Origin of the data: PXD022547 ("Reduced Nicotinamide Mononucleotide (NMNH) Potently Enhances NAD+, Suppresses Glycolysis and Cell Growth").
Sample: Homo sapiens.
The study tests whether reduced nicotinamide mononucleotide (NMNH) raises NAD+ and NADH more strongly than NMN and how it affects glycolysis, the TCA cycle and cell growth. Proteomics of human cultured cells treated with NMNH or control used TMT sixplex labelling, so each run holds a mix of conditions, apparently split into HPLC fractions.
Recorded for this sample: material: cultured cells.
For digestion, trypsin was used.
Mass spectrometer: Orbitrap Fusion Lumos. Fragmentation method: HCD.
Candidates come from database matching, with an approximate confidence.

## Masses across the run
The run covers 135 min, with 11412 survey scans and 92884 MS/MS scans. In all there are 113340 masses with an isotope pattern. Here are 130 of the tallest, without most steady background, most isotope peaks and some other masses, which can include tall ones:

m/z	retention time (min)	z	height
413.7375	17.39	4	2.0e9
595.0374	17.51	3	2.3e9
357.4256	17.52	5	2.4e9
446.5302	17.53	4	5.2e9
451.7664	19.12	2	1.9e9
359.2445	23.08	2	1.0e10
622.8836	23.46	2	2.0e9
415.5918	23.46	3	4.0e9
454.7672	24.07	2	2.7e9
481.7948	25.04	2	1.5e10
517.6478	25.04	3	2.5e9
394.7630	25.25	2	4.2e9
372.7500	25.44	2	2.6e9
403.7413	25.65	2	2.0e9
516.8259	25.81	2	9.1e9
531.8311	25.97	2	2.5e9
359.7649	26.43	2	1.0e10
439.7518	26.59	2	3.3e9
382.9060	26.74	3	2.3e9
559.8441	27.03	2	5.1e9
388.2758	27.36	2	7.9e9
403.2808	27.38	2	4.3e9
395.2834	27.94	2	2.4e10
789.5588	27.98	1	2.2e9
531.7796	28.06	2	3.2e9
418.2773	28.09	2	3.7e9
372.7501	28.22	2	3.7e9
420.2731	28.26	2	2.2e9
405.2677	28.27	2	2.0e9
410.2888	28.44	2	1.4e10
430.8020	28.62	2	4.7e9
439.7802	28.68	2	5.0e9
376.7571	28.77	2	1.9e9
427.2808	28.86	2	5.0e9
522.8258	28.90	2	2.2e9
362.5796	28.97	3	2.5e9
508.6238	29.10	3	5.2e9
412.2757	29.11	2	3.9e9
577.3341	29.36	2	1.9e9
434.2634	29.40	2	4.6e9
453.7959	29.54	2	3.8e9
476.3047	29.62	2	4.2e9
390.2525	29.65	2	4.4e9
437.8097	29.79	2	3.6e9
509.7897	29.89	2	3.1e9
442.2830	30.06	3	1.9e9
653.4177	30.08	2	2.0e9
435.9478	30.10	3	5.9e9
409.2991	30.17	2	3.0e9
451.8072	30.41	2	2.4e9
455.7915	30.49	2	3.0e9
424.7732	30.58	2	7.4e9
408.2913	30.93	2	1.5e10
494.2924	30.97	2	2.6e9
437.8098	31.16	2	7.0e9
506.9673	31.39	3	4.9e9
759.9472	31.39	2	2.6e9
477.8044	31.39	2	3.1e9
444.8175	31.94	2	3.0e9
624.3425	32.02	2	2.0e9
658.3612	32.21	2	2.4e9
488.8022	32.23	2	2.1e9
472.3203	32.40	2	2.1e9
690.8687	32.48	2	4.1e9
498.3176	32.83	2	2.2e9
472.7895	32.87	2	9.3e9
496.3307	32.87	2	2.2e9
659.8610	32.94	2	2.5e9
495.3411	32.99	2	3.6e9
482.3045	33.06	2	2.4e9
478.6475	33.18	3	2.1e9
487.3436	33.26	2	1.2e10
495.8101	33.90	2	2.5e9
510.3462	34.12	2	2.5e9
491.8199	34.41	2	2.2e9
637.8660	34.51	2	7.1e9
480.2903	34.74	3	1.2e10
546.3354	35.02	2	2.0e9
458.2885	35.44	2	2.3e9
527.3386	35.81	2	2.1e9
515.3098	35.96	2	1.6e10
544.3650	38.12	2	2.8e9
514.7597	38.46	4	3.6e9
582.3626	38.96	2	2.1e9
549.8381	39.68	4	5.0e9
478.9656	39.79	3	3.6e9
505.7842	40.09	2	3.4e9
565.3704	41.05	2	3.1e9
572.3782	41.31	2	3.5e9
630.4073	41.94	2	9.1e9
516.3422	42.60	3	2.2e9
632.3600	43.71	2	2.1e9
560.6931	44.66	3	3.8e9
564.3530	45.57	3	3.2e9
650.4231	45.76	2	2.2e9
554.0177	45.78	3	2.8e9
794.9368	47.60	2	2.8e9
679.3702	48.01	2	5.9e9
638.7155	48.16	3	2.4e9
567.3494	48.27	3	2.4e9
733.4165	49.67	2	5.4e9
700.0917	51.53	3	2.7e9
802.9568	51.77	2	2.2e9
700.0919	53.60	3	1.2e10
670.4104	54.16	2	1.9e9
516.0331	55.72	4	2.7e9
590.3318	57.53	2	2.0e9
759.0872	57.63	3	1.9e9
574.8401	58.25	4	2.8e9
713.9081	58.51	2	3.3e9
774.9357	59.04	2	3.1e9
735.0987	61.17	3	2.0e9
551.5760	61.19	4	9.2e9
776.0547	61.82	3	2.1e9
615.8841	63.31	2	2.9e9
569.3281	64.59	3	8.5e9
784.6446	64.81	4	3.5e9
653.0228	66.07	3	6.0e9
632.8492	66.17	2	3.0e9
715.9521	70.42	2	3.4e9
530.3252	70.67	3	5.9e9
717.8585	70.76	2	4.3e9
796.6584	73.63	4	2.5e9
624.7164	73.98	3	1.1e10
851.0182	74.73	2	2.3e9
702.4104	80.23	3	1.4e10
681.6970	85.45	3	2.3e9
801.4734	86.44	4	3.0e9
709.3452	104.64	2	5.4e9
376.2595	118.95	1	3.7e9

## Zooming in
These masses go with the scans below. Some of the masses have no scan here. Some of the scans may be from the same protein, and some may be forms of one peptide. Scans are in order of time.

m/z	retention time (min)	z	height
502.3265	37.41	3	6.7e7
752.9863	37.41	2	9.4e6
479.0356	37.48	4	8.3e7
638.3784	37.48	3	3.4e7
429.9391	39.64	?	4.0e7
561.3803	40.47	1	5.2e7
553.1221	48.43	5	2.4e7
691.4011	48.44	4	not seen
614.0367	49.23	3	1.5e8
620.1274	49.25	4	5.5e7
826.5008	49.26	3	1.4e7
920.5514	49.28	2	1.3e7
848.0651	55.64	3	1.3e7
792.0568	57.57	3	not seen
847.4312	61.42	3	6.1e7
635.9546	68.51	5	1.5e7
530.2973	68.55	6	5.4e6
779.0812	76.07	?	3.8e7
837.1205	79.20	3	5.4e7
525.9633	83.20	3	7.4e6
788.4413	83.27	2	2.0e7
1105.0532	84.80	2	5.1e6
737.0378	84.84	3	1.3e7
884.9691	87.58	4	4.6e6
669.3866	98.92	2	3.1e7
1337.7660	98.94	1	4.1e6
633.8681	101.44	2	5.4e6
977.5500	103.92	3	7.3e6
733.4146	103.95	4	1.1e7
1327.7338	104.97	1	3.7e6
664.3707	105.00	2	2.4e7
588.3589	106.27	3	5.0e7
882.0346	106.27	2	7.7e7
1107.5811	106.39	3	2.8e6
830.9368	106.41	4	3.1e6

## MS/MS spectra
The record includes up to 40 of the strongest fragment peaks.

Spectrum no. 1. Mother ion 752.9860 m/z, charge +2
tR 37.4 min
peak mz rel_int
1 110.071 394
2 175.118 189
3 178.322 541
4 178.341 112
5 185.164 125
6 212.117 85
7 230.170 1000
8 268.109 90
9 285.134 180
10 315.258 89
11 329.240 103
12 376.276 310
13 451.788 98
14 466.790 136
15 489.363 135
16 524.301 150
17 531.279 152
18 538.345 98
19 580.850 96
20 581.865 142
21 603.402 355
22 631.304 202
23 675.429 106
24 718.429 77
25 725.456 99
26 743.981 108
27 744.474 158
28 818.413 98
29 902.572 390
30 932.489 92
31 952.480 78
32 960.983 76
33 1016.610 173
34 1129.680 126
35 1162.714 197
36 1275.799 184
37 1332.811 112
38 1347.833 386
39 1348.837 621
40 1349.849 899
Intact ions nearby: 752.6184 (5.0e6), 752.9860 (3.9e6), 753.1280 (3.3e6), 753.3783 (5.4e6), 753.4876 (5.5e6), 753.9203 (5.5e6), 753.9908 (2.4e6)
Peak assignments: y1+ 376.276, y2+ 489.363, y3+ 603.402, y4+ 718.429, y5++ 538.345, y6+ 1162.714, y6++ 581.865, b4+ 902.572, b4++ 451.788, b5+ 1016.610, b6+ 1129.680, a1+ 315.258, precursor-H2O++ 743.981, precursor-NH3++ 744.474, intact tag 230.170
Candidate: (tmt)-LSK(tmt)DNLK(tmt) - secure, 99%

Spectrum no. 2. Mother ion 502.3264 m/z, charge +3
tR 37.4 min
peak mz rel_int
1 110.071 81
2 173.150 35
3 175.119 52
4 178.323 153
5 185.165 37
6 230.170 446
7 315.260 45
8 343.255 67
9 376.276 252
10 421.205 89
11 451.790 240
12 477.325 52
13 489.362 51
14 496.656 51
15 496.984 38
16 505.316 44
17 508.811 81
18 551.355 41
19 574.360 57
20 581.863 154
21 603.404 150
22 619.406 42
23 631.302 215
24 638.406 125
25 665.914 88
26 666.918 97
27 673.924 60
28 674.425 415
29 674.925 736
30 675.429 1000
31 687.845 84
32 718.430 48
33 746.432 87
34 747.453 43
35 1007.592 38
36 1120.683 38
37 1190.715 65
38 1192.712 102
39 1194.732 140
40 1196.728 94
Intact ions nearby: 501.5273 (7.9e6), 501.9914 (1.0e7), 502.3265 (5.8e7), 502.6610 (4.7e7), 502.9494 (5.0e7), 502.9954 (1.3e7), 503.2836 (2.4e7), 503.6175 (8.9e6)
The same neutral mass as scan 1, at another charge and at about the same time. Shared peaks include scan 1's b4++, y1+, y2+, y3+, y4+ and y6++.
Peak assignments: y1+ 376.276, y2+ 489.362, y3+ 603.404, y4+ 718.430, y6++ 581.863, b1+ 343.255, b4++ 451.790, b5++ 508.811, a1+ 315.260, precursor-NH3+++ 496.656, intact tag 230.170
Candidate: (tmt)-LSK(tmt)DNLK(tmt) - secure, 99%

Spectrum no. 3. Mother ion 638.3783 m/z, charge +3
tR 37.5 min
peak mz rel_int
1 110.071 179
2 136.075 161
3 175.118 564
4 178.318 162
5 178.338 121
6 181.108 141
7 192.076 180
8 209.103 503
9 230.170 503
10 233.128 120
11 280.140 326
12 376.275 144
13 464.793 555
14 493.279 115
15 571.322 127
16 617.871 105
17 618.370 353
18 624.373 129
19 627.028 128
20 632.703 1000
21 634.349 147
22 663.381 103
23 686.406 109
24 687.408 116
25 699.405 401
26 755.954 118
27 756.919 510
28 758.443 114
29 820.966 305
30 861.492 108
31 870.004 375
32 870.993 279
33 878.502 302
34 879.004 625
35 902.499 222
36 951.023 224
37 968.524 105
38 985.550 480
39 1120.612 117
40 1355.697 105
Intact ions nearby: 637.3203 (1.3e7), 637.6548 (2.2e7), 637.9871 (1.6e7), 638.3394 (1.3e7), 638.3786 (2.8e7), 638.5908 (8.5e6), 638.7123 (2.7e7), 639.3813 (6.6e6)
Peak assignments: y1+ 175.118, y5+ 571.322, y6++ 464.793, b6+ 985.550, b6++ 493.279, b9++ 755.954, b11++ 870.004, b6-NH3+ 968.524, b11-NH3++ 861.492, precursor-NH3+++ 632.703, intact tag 230.170
Candidate: (tmt)-LRLEEDK(tmt)PAVER - probable, 90%

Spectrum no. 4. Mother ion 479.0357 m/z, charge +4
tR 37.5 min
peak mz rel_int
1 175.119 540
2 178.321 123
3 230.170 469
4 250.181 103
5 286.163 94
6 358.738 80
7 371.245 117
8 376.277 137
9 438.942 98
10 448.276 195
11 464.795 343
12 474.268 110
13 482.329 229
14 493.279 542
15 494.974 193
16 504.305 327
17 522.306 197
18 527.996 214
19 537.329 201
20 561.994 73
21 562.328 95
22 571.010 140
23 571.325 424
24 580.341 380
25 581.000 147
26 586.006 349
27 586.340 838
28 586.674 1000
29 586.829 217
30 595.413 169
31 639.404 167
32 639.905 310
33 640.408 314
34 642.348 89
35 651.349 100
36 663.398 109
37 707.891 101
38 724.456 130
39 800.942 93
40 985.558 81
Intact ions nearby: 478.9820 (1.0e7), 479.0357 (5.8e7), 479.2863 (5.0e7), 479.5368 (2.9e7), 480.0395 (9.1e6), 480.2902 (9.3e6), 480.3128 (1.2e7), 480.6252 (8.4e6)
The same neutral mass as scan 3, in a different charge state and at about the same time. Recurring here: scan 3's b6+, b6++, y1+, y5+ and y6++.
Peak assignments: y1+ 175.119, y4+ 474.268, y5+ 571.325, y5++ 286.163, y6++ 464.795, y7++ 522.306, y8++ 586.829, y9++ 651.349, y10++ 707.891, b2++ 250.181, b4++ 371.245, b6+ 985.558, b6++ 493.279, b7+++ 448.276, b9+++ 504.305, b10+++ 537.329, b11+++ 580.341, y9-H2O++ 642.348, b2-NH3+ 482.329, b3-NH3+ 595.413, b4-NH3+ 724.456, b7-NH3++ 663.398, intact tag 230.170
Candidate: (tmt)-LRLEEDK(tmt)PAVER - secure, 99%

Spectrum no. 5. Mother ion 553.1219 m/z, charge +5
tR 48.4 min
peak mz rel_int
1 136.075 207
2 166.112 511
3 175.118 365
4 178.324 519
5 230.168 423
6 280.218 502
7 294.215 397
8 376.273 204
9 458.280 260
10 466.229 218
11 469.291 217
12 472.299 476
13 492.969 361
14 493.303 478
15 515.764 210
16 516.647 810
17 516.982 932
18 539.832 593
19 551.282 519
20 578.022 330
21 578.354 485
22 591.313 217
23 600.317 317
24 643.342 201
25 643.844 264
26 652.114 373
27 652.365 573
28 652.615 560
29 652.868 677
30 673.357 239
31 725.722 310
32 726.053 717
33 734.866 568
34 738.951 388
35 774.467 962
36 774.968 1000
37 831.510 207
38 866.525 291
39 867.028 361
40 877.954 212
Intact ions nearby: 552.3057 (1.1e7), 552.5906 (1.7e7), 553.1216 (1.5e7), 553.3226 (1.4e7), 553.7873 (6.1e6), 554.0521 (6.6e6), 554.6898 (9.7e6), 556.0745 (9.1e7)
Peak assignments: y1+ 175.118, y2++ 166.112, y8++ 466.229, y9++ 515.764, y10++ 551.282, y12++ 643.342, y22+++ 725.722, b1++ 294.215, b10+++ 469.291, b11++ 738.951, b11+++ 492.969, b12++ 774.467, b12+++ 516.647, b14++ 866.525, b14+++ 578.022, intact tag 230.168, b11+++ M+1 493.303, b12+++ M+1 516.982, b14+++ M+1 578.354, y12++ M+1 643.844, y22+++ M+1 726.053, b12++ M+1 774.968, b14++ M+1 867.028
Candidate: (tmt)-K(tmt)PPARPSAAAAAIAVAAAEEERR - probable, 90%

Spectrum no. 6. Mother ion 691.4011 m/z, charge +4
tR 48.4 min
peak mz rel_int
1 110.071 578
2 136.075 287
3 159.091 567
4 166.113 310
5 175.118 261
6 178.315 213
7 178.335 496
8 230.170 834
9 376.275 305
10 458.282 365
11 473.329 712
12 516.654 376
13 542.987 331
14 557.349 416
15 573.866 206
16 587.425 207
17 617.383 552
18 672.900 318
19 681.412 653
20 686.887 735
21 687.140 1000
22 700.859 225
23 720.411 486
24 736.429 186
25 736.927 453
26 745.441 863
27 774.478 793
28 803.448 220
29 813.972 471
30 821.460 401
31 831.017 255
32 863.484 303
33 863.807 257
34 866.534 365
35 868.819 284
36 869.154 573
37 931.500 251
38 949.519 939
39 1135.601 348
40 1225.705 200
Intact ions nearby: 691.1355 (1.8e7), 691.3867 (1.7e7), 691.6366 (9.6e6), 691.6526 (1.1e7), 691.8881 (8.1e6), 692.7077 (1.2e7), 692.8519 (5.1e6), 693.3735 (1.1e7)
Peak assignments: y1+ 175.118, y2++ 166.113, b1+ 587.425, b12++ 774.478, b12+++ 516.654, b13++ 831.017, b14++ 866.534, precursor-NH3++++ 686.887, intact tag 230.170, precursor-NH3++++ M+1 687.140
Candidate: (tmt)-K(tmt)PPARPSAAAAAIAVAAAEEERR as its M+1 isotope - probable, 90%

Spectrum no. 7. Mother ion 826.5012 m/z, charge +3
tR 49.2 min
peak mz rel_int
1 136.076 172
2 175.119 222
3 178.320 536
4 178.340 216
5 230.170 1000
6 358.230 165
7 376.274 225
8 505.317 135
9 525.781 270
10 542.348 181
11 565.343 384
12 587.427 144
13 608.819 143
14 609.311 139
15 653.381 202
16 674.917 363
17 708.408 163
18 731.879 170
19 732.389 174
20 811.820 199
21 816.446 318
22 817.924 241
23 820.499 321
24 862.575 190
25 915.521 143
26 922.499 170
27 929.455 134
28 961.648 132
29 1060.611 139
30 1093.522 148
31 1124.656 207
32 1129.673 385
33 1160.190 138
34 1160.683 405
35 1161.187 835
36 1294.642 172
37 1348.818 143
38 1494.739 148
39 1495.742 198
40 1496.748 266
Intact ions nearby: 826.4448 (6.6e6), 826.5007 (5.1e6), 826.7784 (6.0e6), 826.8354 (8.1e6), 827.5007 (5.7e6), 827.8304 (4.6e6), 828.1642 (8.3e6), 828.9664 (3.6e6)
Peak assignments: y1+ 376.274, y2+ 505.317, y3+ 862.575, y4+ 961.648, y8+ 1348.818, y8++ 674.917, b1+ 587.427, b5+ 1129.673, b5++ 565.343, b8++ 708.408, precursor-H2O+++ 820.499, intact tag 230.170
Candidate: (tmt)-K(tmt)QLWDTANTVK(tmt)EK(tmt) - secure, 99%

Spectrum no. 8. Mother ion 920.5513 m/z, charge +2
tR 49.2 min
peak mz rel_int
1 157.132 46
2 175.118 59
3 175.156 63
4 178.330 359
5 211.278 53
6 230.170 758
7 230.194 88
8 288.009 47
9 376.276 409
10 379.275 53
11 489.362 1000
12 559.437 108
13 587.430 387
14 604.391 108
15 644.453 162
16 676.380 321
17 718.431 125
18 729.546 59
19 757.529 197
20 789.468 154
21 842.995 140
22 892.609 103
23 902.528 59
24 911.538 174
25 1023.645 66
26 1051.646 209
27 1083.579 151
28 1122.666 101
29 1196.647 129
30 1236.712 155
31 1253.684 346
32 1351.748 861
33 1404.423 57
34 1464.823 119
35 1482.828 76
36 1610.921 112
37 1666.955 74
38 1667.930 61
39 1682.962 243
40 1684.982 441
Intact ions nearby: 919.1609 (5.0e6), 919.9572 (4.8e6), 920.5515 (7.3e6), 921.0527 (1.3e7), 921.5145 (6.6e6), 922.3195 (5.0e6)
Peak assignments: y1+ 376.276, y2+ 489.362, y3+ 604.391, y4+ 718.431, y5+ 789.468, y7+ 1083.579, y8+ 1196.647, y9+ 1253.684, b1+ 587.430, b2+ 644.453, b3+ 757.529, b5+ 1051.646, b6+ 1122.666, b7+ 1236.712, b8+ 1351.748, b8++ 676.380, b9+ 1464.823, a1+ 559.437, a3+ 729.546, a5+ 1023.645, precursor-H2O++ 911.538, intact tag 230.170
Candidate: (tmt)-K(tmt)GLYMANDLK(tmt) - secure, 99%

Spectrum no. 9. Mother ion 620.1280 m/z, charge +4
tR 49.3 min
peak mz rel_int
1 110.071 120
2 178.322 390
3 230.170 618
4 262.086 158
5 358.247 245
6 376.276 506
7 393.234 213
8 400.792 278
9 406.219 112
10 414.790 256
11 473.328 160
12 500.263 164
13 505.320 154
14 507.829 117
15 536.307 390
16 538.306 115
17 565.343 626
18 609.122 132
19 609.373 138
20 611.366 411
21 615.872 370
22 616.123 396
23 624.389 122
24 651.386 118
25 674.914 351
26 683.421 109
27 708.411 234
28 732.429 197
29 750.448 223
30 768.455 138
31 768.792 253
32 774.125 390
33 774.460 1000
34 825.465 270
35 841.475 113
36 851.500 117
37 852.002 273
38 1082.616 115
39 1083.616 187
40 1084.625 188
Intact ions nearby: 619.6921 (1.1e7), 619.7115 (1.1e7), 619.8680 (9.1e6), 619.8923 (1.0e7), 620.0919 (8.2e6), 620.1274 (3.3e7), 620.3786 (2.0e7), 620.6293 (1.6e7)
The same neutral mass as scan 7, in a different charge state and at about the same time. The peaks in common include that scan's b5++, b8++, y1+, y2+ and y8++.
Peak assignments: y1+ 376.276, y2+ 505.320, y7++ 624.389, y8++ 674.914, y9++ 732.429, y10++ 825.465, b2++ 358.247, b3++ 414.790, b4++ 507.829, b5++ 565.343, b6++ 615.872, b7++ 651.386, b8++ 708.411, intact tag 230.170
Candidate: (tmt)-K(tmt)QLWDTANTVK(tmt)EK(tmt) - secure, 99%

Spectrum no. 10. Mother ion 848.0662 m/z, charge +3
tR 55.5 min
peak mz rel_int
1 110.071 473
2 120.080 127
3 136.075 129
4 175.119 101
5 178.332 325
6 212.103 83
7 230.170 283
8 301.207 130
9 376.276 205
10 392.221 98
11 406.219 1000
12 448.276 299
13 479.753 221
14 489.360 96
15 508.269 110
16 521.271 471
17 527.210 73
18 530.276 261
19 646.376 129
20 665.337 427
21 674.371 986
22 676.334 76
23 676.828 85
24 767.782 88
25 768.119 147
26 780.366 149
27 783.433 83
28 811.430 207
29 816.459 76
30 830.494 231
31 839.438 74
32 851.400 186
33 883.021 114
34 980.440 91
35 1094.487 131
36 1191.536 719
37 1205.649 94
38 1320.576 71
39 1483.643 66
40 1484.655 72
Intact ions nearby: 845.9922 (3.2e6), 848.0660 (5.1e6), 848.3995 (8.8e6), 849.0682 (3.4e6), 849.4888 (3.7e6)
Peak assignments: y1+ 175.119, y6+ 665.337, y7+ 780.366, y8+ 851.400, y9+ 980.440, y10+ 1094.487, y11+ 1191.536, y12+ 1320.576, y13+ 1483.643, b1+ 301.207, b2+ 448.276, b4+ 674.371, b5+ 811.430, b5++ 406.219, b6++ 479.753, b7++ 530.276, b9++ 676.334, b7-H2O++ 521.271, a4+ 646.376, a5+ 783.433, int PN 212.103, int PNEAD 527.210, H immonium 110.071, F immonium 120.080, Y immonium 136.075, intact tag 230.170, y13+ M+1 1484.655
Candidate: (tmt)-AFPEHFTYEPNEADAAQGYR - secure, 99%

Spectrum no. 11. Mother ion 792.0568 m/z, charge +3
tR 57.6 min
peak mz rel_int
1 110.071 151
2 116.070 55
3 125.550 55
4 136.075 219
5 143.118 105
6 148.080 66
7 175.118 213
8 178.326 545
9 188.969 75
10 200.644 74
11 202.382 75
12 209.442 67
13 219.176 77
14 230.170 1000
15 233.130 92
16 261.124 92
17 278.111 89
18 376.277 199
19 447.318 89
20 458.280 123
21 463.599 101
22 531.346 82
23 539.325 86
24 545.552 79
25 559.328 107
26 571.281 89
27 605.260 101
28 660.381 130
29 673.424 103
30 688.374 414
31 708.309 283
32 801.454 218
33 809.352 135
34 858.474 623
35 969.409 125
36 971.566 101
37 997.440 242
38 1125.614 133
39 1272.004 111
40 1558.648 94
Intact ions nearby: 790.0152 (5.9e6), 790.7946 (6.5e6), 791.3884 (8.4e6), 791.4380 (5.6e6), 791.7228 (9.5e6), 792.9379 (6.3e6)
Peak assignments: y1+ 175.118, y6+ 708.309, y7+ 809.352, y9+ 997.440, b3+ 559.328, b4+ 688.374, b5+ 801.454, b6+ 858.474, b7+ 971.566, Y immonium 136.075, intact tag 230.170
Candidate: (tmt)-SLEEIGIQNYSTTSSC(cam)QAR as its M+1 isotope - secure, 99%

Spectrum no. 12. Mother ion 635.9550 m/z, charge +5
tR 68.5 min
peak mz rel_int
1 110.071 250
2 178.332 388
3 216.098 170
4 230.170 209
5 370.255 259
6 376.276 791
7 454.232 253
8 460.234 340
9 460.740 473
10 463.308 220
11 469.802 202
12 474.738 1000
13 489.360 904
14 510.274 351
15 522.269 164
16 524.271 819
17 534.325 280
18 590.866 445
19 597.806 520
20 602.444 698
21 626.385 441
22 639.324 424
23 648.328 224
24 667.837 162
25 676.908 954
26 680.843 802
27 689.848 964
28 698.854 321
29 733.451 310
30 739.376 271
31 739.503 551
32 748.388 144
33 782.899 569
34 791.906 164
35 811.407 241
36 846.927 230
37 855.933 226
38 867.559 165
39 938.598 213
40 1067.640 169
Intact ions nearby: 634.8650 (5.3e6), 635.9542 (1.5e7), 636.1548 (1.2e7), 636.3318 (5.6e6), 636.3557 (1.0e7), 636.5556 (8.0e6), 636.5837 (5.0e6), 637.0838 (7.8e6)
Peak assignments: y1+ 376.276, y2+ 489.360, y3+ 602.444, y4+ 739.503, y4++ 370.255, y5+ 867.559, y6+ 938.598, y6++ 469.802, y7+ 1067.640, y7++ 534.325, y8++ 590.866, y9++ 626.385, y10++ 676.908, y11++ 733.451, b6+ 811.407, b7++ 474.738, b8++ 524.271, b9++ 597.806, b10++ 648.328, b11++ 698.854, b12++ 748.388, b13++ 791.906, b14++ 855.933, b10-H2O++ 639.324, b11-H2O++ 689.848, b12-H2O++ 739.376, b13-H2O++ 782.899, b14-H2O++ 846.927, int SQ 216.098, H immonium 110.071, intact tag 230.170
Candidate: (tmt)-AAAHC(cam)AHVFTTVSQITAIEAQHLLK(tmt) - secure, 99%

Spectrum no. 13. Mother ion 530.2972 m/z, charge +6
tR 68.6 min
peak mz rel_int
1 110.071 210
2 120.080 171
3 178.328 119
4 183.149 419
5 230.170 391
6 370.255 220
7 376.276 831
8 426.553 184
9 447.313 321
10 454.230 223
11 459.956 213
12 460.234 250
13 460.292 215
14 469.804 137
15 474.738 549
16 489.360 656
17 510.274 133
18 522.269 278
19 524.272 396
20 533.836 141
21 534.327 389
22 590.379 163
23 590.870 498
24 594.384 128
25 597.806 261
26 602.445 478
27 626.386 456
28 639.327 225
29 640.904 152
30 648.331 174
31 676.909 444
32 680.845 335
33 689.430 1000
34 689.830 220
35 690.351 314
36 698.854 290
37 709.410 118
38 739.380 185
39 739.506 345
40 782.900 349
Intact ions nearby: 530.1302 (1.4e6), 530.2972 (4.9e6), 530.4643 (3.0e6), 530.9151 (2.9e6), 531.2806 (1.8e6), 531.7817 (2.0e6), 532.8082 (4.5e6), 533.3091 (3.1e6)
Peak assignments: y1+ 376.276, y2+ 489.360, y3+ 602.445, y4+ 739.506, y4++ 370.255, y6++ 469.804, y7++ 534.327, y8++ 590.870, y9++ 626.386, y10++ 676.909, b7++ 474.738, b8++ 524.272, b9++ 597.806, b10++ 648.331, b11++ 698.854, b10-H2O++ 639.327, b12-H2O++ 739.380, b13-H2O++ 782.900, H immonium 110.071, F immonium 120.080, intact tag 230.170
Candidate: (tmt)-AAAHC(cam)AHVFTTVSQITAIEAQHLLK(tmt) as its M+1 isotope - secure, 99%

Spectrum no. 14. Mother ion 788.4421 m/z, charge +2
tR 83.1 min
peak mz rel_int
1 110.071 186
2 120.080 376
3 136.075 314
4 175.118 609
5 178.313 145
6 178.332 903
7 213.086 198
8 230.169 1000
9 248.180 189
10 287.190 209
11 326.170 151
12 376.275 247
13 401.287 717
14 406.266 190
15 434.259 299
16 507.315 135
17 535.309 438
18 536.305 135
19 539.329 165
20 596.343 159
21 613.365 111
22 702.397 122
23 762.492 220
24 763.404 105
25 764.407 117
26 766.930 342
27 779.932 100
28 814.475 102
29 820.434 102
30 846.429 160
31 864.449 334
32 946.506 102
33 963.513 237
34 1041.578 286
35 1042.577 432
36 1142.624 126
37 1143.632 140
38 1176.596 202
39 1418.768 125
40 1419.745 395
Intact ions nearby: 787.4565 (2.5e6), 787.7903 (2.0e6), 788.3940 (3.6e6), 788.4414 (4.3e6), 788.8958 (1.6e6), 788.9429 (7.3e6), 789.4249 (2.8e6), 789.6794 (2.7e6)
Peak assignments: y1+ 175.118, y3+ 401.287, y5+ 613.365, y9+ 1041.578, y10+ 1142.624, b1+ 287.190, b2+ 434.259, b3+ 535.309, b5+ 763.404, b6+ 864.449, b7+ 963.513, y5-NH3+ 596.343, b6-H2O+ 846.429, b8-H2O+ 1042.577, a2+ 406.266, a3+ 507.315, precursor-NH3++ 779.932, int PD 213.086, int PDL 326.170, F immonium 120.080, intact tag 230.169, y10+ M+1 1143.632
Candidate: (tmt)-GFTPMTVPDLLR - secure, 99%

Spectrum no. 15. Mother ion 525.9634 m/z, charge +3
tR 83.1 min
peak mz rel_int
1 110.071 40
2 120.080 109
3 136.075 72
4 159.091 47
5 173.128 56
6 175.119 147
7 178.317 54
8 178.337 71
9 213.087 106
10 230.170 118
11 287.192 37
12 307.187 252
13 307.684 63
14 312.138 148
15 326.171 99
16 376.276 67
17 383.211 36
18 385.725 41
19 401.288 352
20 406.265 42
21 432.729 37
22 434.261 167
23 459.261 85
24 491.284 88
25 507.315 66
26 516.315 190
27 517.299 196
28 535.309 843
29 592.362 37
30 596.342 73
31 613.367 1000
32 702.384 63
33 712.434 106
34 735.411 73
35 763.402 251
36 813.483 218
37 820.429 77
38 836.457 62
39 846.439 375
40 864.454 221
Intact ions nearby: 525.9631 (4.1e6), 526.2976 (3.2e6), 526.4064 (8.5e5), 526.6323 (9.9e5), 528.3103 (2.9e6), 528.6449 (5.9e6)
Same neutral mass as scan 14, at another charge and at about the same time. Shared peaks include that scan's b1+, b2+, b3+, b5+, b6+, y1+, y3+ and y5+.
Peak assignments: y1+ 175.119, y3+ 401.288, y4+ 516.315, y5+ 613.367, y5++ 307.187, y6+ 712.434, y7+ 813.483, b1+ 287.192, b2+ 434.261, b3+ 535.309, b5+ 763.402, b6+ 864.454, y5-NH3+ 596.342, b3-H2O+ 517.299, b6-H2O+ 846.439, a2+ 406.265, a3+ 507.315, a5+ 735.411, a6+ 836.457, int PD 213.087, int PDL 326.171, F immonium 120.080, intact tag 230.170
Candidate: (tmt)-GFTPMTVPDLLR - secure, 99%

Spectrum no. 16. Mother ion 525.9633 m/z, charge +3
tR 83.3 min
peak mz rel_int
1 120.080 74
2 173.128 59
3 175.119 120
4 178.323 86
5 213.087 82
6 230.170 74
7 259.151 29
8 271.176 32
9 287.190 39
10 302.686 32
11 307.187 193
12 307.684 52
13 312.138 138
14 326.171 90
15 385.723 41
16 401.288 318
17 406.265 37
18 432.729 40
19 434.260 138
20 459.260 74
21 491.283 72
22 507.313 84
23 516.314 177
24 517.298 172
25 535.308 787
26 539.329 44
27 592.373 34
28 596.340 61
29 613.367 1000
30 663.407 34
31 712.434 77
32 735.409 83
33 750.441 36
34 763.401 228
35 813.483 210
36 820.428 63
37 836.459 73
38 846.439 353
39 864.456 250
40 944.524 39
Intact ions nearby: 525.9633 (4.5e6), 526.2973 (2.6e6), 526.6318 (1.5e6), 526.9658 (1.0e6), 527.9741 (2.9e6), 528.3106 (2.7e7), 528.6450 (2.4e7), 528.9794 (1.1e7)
Same precursor as scan 15 and at about the same time. Recurring here: scan 15's b6+, y1+, y3+, y4+, y5+, y5++, y6+ and y7+.
Peak assignments: y1+ 175.119, y3+ 401.288, y4+ 516.314, y5+ 613.367, y5++ 307.187, y6+ 712.434, y7+ 813.483, y8+ 944.524, b1+ 287.190, b2+ 434.260, b3+ 535.308, b5+ 763.401, b6+ 864.456, y2-NH3+ 271.176, y5-NH3+ 596.340, b3-H2O+ 517.298, b6-H2O+ 846.439, a2+ 406.265, a3+ 507.313, a5+ 735.409, a6+ 836.459, int PD 213.087, int PDL 326.171, F immonium 120.080, intact tag 230.170
Candidate: (tmt)-GFTPMTVPDLLR - secure, 99%

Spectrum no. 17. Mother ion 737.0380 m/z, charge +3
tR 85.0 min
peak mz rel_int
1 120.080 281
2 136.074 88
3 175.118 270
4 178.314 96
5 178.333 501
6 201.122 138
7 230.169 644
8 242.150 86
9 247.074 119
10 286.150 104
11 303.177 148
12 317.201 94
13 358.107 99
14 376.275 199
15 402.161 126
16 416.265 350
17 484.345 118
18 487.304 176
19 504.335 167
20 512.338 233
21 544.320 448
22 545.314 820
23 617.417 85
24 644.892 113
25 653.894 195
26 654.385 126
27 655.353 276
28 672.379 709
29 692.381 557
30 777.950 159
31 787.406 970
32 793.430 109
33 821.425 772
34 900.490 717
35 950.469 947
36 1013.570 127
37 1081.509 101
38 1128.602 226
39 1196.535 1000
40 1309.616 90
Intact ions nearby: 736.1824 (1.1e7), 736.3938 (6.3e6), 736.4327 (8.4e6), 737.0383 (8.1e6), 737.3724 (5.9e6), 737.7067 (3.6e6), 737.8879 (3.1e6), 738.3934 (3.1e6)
Peak assignments: y1+ 175.118, y2+ 303.177, y5+ 544.320, y6+ 672.379, y7+ 787.406, y8+ 900.490, y9+ 1013.570, y10+ 1128.602, b1+ 317.201, b3+ 545.314, b4+ 692.381, b5+ 821.425, b6+ 950.469, b7+ 1081.509, b8+ 1196.535, b9+ 1309.616, y2-NH3+ 286.150, y6-NH3+ 655.353, a5+ 793.430, int LQ 242.150, int MD 247.074, F immonium 120.080, intact tag 230.169
Candidate: (tmt)-SVEFEEMDILDQGALQR - secure, 99%

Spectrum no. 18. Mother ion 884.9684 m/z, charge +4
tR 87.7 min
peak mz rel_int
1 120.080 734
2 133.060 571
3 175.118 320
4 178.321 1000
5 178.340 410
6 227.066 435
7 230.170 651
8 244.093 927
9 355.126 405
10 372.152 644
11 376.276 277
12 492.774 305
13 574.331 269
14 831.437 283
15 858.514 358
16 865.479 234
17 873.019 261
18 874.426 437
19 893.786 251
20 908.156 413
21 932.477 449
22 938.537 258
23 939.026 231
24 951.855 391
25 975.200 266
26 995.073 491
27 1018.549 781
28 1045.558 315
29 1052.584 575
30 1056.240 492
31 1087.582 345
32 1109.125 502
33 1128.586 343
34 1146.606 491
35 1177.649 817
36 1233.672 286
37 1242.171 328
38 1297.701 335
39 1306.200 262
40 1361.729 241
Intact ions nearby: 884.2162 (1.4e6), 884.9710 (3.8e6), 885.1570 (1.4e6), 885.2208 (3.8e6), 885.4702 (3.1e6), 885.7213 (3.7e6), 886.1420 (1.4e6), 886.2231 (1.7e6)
Peak assignments: y1+ 175.118, y5+ 574.331, y7+ 831.437, y8+ 932.477, y9+ 1045.558, y10+ 1146.606, y13++ 873.019, y14++ 938.537, y15++ 995.073, y16++ 1052.584, y17++ 1109.125, y18++ 1177.649, y19++ 1242.171, y20++ 1306.200, y23+++ 975.200, b2+ 244.093, b3+ 372.152, y10-H2O+ 1128.586, y19-NH3++ 1233.672, y20-NH3++ 1297.701, y21-NH3++ 1361.729, b2-NH3+ 227.066, b3-NH3+ 355.126, intact tag 230.170
Candidate: DQQLEALQQEHLDLMK(tmt)QLTLTQEALQSR - secure, 99%

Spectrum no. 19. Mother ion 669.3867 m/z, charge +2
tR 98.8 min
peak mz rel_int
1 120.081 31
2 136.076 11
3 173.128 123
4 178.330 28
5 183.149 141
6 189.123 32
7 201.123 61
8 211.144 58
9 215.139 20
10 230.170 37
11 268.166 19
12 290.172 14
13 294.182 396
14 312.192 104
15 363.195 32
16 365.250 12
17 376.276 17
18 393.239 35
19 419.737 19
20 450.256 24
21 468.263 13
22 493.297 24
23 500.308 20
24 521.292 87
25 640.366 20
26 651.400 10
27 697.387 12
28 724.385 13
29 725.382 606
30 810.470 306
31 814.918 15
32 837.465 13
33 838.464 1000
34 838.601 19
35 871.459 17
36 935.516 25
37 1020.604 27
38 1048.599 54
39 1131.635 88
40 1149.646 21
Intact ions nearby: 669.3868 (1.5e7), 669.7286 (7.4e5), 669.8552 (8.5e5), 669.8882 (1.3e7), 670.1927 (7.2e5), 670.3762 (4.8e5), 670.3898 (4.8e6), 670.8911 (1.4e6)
Peak assignments: y2+ 189.123, y3+ 290.172, y5+ 500.308, b1+ 393.239, b2+ 450.256, b3+ 521.292, b5+ 725.382, b6+ 838.464, b7+ 935.516, b8+ 1048.599, b9+ 1149.646, b9-H2O+ 1131.635, a3+ 493.297, a5+ 697.387, a6+ 810.470, a8+ 1020.604, int TV-CO 173.128, int LP-CO 183.149, int TV 201.123, int LP 211.144, int IT 215.139, int GLP 268.166, int PIT-H2O 294.182, int PIT 312.192, F immonium 120.081, Y immonium 136.076, intact tag 230.170
Candidate: (tmt)-YGAFGLPITVA - secure, 99%

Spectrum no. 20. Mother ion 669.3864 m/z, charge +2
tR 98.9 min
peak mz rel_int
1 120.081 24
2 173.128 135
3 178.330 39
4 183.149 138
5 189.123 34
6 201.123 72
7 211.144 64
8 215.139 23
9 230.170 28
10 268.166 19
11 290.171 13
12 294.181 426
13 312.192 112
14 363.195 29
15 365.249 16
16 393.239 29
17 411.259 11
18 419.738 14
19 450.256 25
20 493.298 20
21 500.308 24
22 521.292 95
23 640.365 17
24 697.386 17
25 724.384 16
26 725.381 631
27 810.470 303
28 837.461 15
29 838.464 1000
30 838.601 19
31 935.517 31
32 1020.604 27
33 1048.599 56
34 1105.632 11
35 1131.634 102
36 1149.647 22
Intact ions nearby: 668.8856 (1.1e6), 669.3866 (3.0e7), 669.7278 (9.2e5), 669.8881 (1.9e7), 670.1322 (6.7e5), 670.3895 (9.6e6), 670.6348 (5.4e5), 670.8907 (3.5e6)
The same precursor as scan 19 and at about the same time. The peaks in common include that scan's b5+, b6+, b7+, b8+, b9+, y2+, y3+ and y5+.
Peak assignments: y2+ 189.123, y3+ 290.171, y5+ 500.308, b2+ 450.256, b3+ 521.292, b5+ 725.381, b6+ 838.464, b7+ 935.517, b8+ 1048.599, b9+ 1149.647, b9-H2O+ 1131.634, a3+ 493.298, a5+ 697.386, a6+ 810.470, a8+ 1020.604, int TV-CO 173.128, int LP-CO 183.149, int TV 201.123, int LP 211.144, int IT 215.139, int GLP 268.166, int PIT-H2O 294.181, int PIT 312.192, int PITV 411.259, F immonium 120.081, intact tag 230.170
Candidate: (tmt)-YGAFGLPITVA - secure, 99%

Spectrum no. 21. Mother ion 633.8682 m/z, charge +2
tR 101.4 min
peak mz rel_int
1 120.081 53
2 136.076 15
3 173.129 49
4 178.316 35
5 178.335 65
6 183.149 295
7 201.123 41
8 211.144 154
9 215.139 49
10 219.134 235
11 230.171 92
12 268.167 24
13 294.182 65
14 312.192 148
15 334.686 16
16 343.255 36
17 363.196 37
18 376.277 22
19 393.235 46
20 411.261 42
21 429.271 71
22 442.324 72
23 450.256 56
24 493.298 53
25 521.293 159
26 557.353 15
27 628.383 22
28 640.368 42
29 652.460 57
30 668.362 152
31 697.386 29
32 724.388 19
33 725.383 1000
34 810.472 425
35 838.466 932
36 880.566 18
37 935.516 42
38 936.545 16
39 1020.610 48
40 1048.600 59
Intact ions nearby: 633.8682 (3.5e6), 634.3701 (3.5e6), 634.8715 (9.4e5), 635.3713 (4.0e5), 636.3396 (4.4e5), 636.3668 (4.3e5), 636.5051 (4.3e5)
Compared with scan 20, the neutral mass is about 71.04 Da lighter. Shared peaks include scan 20's b2+, b3+, b5+, b6+, b7+ and b8+. Shifted by that mass: that scan's y3+ to 219.134 (y2+ here), y5+ to 429.271 (y4+ here).
Peak assignments: y2+ 219.134, y4+ 429.271, b1+ 393.235, b2+ 450.256, b3+ 521.293, b4+ 668.362, b5+ 725.383, b6+ 838.466, b7+ 935.516, b8+ 1048.600, y2-H2O+ 201.123, y4-H2O+ 411.261, a3+ 493.298, a4+ 640.368, a5+ 697.386, a6+ 810.472, a8+ 1020.610, int LP-CO 183.149, int LP 211.144, int IT 215.139, int GLP 268.167, int PIT-H2O 294.182, int PIT 312.192, F immonium 120.081, Y immonium 136.076, intact tag 230.171
Candidate: (tmt)-YGAFGLPITV - secure, 99%

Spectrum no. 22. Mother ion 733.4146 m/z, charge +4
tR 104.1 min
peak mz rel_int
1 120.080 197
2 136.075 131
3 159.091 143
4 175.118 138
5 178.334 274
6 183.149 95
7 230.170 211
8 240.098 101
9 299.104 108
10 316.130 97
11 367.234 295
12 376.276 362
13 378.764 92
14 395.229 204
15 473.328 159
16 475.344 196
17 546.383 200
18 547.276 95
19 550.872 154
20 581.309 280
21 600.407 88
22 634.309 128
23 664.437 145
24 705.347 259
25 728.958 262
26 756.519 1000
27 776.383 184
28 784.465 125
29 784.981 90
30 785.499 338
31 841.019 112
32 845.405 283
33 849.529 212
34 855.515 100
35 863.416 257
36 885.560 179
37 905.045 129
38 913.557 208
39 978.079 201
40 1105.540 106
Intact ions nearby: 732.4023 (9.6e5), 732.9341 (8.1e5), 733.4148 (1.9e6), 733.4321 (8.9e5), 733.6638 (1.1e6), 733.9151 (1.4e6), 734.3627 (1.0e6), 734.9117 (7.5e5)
Peak assignments: y1+ 175.118, y7++ 550.872, y8++ 600.407, y9++ 664.437, y10++ 728.958, y11++ 785.499, y12++ 849.529, y13++ 913.557, y14++ 978.079, b3+ 547.276, b4+ 634.309, b5+ 705.347, b6+ 776.383, b7+ 863.416, b9+ 1105.540, y12-NH3++ 841.019, y13-NH3++ 905.045, b7-H2O+ 845.405, intact tag 230.170
Candidate: (tmt)-MADSAASLEQQLEQVK(tmt)LTLLQR - secure, 99%

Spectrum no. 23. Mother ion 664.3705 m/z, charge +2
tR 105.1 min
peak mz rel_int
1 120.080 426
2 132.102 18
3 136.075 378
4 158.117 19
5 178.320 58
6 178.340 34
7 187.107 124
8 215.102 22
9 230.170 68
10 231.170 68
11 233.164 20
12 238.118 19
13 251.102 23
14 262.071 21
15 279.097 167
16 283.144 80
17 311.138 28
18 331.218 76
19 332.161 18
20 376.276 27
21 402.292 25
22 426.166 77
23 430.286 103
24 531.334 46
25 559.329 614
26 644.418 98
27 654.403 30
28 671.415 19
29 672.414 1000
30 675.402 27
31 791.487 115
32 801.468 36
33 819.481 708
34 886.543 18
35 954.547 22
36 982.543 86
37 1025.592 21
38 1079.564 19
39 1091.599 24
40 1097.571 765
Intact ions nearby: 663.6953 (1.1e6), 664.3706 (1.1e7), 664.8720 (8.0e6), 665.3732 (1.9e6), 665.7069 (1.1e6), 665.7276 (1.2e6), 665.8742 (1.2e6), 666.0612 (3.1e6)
Peak assignments: y1+ 132.102, y2+ 231.170, b1+ 331.218, b2+ 430.286, b3+ 559.329, b4+ 672.414, b5+ 819.481, b6+ 982.543, b7+ 1097.571, b4-H2O+ 654.403, b5-H2O+ 801.468, b7-H2O+ 1079.564, a2+ 402.292, a3+ 531.334, a4+ 644.418, a5+ 791.487, a6+ 954.547, int DV-CO 187.107, int DV 215.102, int YD-CO 251.102, int YD 279.097, int FY-CO 283.144, int FY 311.138, int FYD 426.166, F immonium 120.080, Y immonium 136.075, intact tag 230.170
Candidate: (tmt)-TVELFYDVL - secure, 99%

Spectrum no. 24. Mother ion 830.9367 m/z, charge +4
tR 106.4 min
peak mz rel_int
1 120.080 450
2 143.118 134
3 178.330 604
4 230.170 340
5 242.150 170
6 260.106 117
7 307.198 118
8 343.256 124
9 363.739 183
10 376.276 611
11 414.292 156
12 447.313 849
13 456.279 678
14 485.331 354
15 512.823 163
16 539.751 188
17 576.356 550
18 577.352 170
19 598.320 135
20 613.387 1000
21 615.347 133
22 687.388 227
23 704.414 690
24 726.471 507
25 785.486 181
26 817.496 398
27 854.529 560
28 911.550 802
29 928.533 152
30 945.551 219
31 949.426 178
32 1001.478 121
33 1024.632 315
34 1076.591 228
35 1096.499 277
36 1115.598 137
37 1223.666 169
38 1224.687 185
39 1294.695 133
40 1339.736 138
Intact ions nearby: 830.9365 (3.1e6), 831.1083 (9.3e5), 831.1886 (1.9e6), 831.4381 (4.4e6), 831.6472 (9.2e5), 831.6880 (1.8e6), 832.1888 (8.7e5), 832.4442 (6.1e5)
Peak assignments: y1+ 376.276, y2+ 447.313, y3+ 576.356, y4+ 704.414, y5+ 817.496, y6+ 945.551, y7+ 1076.591, y8+ 1223.666, y9+ 1294.695, b1+ 343.256, b2+ 414.292, b3+ 485.331, b4+ 613.387, b5+ 726.471, b6+ 854.529, b7+ 911.550, b8+ 1024.632, b11+ 1339.736, y4-NH3+ 687.388, y6-NH3+ 928.533, int QL 242.150, int MQ 260.106, F immonium 120.080, intact tag 230.170
Candidate: (tmt)-IAAQLQGIEADMLDQEAAFMQIQEAK(tmt) - secure, 99%

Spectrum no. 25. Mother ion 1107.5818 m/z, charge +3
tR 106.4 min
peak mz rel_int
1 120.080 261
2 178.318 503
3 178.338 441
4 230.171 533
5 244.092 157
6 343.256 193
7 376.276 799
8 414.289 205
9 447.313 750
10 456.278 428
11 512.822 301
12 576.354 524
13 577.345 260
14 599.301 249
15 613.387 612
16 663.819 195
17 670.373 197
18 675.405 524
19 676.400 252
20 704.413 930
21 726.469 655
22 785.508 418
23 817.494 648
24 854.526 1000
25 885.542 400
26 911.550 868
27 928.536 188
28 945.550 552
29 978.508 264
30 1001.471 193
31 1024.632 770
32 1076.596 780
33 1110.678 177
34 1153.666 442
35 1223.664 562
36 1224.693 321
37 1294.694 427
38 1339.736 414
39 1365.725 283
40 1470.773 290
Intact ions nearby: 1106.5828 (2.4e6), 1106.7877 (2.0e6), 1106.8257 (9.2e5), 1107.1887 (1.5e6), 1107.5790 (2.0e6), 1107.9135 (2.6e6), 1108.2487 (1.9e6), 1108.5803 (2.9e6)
The same neutral mass as scan 24, in a different charge state and at about the same time. Shared peaks include scan 24's y2+, y3+, y4+, y5+, y6+, y7+, y8+ and y9+.
Peak assignments: y1+ 376.276, y2+ 447.313, y3+ 576.354, y4+ 704.413, y5+ 817.494, y6+ 945.550, y7+ 1076.596, y8+ 1223.664, y9+ 1294.694, y10+ 1365.725, b1+ 343.256, b2+ 414.289, b4+ 613.387, b5+ 726.469, b6+ 854.526, b7+ 911.550, b8+ 1024.632, b9+ 1153.666, b10+ 1224.693, b11+ 1339.736, b12+ 1470.773, y6-NH3+ 928.536, int DQ 244.092, F immonium 120.080, intact tag 230.171
Candidate: (tmt)-IAAQLQGIEADMLDQEAAFMQIQEAK(tmt) - secure, 99%

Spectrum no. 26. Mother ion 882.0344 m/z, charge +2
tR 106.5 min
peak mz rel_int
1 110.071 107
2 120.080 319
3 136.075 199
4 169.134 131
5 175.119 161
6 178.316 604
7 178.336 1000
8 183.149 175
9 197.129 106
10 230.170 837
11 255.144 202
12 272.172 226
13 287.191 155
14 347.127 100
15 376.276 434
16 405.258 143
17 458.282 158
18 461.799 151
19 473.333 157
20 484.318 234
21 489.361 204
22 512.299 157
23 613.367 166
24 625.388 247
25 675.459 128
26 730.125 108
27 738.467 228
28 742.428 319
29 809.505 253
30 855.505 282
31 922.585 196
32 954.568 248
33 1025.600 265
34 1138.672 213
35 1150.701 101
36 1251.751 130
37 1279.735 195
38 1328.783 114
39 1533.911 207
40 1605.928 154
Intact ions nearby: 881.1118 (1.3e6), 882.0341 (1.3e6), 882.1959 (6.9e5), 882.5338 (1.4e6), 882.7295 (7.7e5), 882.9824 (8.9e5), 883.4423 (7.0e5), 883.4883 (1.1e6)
Peak assignments: y1+ 175.119, y2+ 272.172, y4+ 484.318, y5+ 613.367, y8+ 954.568, y9+ 1025.600, y10+ 1138.672, y11+ 1251.751, b1+ 287.191, b3+ 512.299, b4+ 625.388, b5+ 738.467, b6+ 809.505, b7+ 922.585, b9+ 1150.701, b10+ 1279.735, y2-NH3+ 255.144, intact tag 230.170
Candidate: (tmt)-GPQLLALVEEVLPR - secure, 99%

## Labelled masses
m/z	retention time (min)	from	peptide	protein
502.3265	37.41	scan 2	(tmt)-LSK(tmt)DNLK(tmt)	UTP18
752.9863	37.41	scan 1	(tmt)-LSK(tmt)DNLK(tmt)	UTP18
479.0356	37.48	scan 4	(tmt)-LRLEEDK(tmt)PAVER	UTP18
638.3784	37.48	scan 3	(tmt)-LRLEEDK(tmt)PAVER	UTP18
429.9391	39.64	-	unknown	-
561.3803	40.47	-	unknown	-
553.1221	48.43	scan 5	(tmt)-K(tmt)PPARPSAAAAAIAVAAAEEERR	UTP18
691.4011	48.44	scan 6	(tmt)-K(tmt)PPARPSAAAAAIAVAAAEEERR as its M+1 isotope	UTP18
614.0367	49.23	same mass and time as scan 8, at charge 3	(tmt)-K(tmt)GLYMANDLK(tmt)	GSTK1
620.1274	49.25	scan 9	(tmt)-K(tmt)QLWDTANTVK(tmt)EK(tmt)	GYS1
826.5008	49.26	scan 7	(tmt)-K(tmt)QLWDTANTVK(tmt)EK(tmt)	GYS1
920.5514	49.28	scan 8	(tmt)-K(tmt)GLYMANDLK(tmt)	GSTK1
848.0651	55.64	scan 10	(tmt)-AFPEHFTYEPNEADAAQGYR	GYS1
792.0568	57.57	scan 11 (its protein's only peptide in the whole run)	(tmt)-SLEEIGIQNYSTTSSC(cam)QAR as its M+1 isotope	PODXL2 (rests on one peptide)
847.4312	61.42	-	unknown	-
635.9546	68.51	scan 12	(tmt)-AAAHC(cam)AHVFTTVSQITAIEAQHLLK(tmt)	GYS1
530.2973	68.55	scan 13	(tmt)-AAAHC(cam)AHVFTTVSQITAIEAQHLLK(tmt) as its M+1 isotope	GYS1
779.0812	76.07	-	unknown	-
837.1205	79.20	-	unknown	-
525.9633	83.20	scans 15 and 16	(tmt)-GFTPMTVPDLLR	SARS2
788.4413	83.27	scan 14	(tmt)-GFTPMTVPDLLR	SARS2
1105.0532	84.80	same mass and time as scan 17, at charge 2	(tmt)-SVEFEEMDILDQGALQR	GALE
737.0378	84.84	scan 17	(tmt)-SVEFEEMDILDQGALQR	GALE
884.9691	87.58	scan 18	DQQLEALQQEHLDLMK(tmt)QLTLTQEALQSR	GOLGA3
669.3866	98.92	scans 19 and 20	(tmt)-YGAFGLPITVA	GSTK1
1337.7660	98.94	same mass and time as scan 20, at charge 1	(tmt)-YGAFGLPITVA	GSTK1
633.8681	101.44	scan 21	(tmt)-YGAFGLPITV	GSTK1
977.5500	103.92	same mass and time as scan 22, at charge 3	(tmt)-MADSAASLEQQLEQVK(tmt)LTLLQR	GOLGA3
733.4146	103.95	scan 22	(tmt)-MADSAASLEQQLEQVK(tmt)LTLLQR	GOLGA3
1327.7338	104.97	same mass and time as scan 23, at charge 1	(tmt)-TVELFYDVL	GSTK1
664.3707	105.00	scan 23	(tmt)-TVELFYDVL	GSTK1
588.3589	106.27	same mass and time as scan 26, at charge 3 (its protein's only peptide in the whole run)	(tmt)-GPQLLALVEEVLPR	PODXL2 (rests on one peptide)
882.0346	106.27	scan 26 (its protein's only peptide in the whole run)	(tmt)-GPQLLALVEEVLPR	PODXL2 (rests on one peptide)
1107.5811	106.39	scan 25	(tmt)-IAAQLQGIEADMLDQEAAFMQIQEAK(tmt)	GOLGA3
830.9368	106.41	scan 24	(tmt)-IAAQLQGIEADMLDQEAAFMQIQEAK(tmt)	GOLGA3

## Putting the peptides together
- Scans 1, 2, 3, 4, 5 and 6: 3 peptides of U3 small nucleolar RNA-associated protein 18 homolog (UTP18, Q9Y5J1). These scans cover residues 49-71, 78-89 and 173-179 of its 556 residues.
- Scans 7, 9, 10, 12 and 13: 3 peptides of Glycogen [starch] synthase, muscle (GYS1, P13807). These scans cover residues 247-271, 387-399 and 616-635 of its 737 residues.
- Scans 8, 19, 20, 21 and 23: 4 peptides of Glutathione S-transferase kappa 1 (GSTK1, Q9Y2Q3). These scans cover residues 7-15, 62-71 and 178-188 of its 226 residues.
- Scans 11 and 26: 2 peptides of Podocalyxin-like protein 2 (PODXL2, Q9NZ53). These scans cover residues 410-423 and 472-490 of its 605 residues.
- Scans 18, 22, 24 and 25: 3 peptides of Golgin subfamily A member 3 (GOLGA3, Q08378). These scans cover residues 638-663 and 687-736 of its 1498 residues.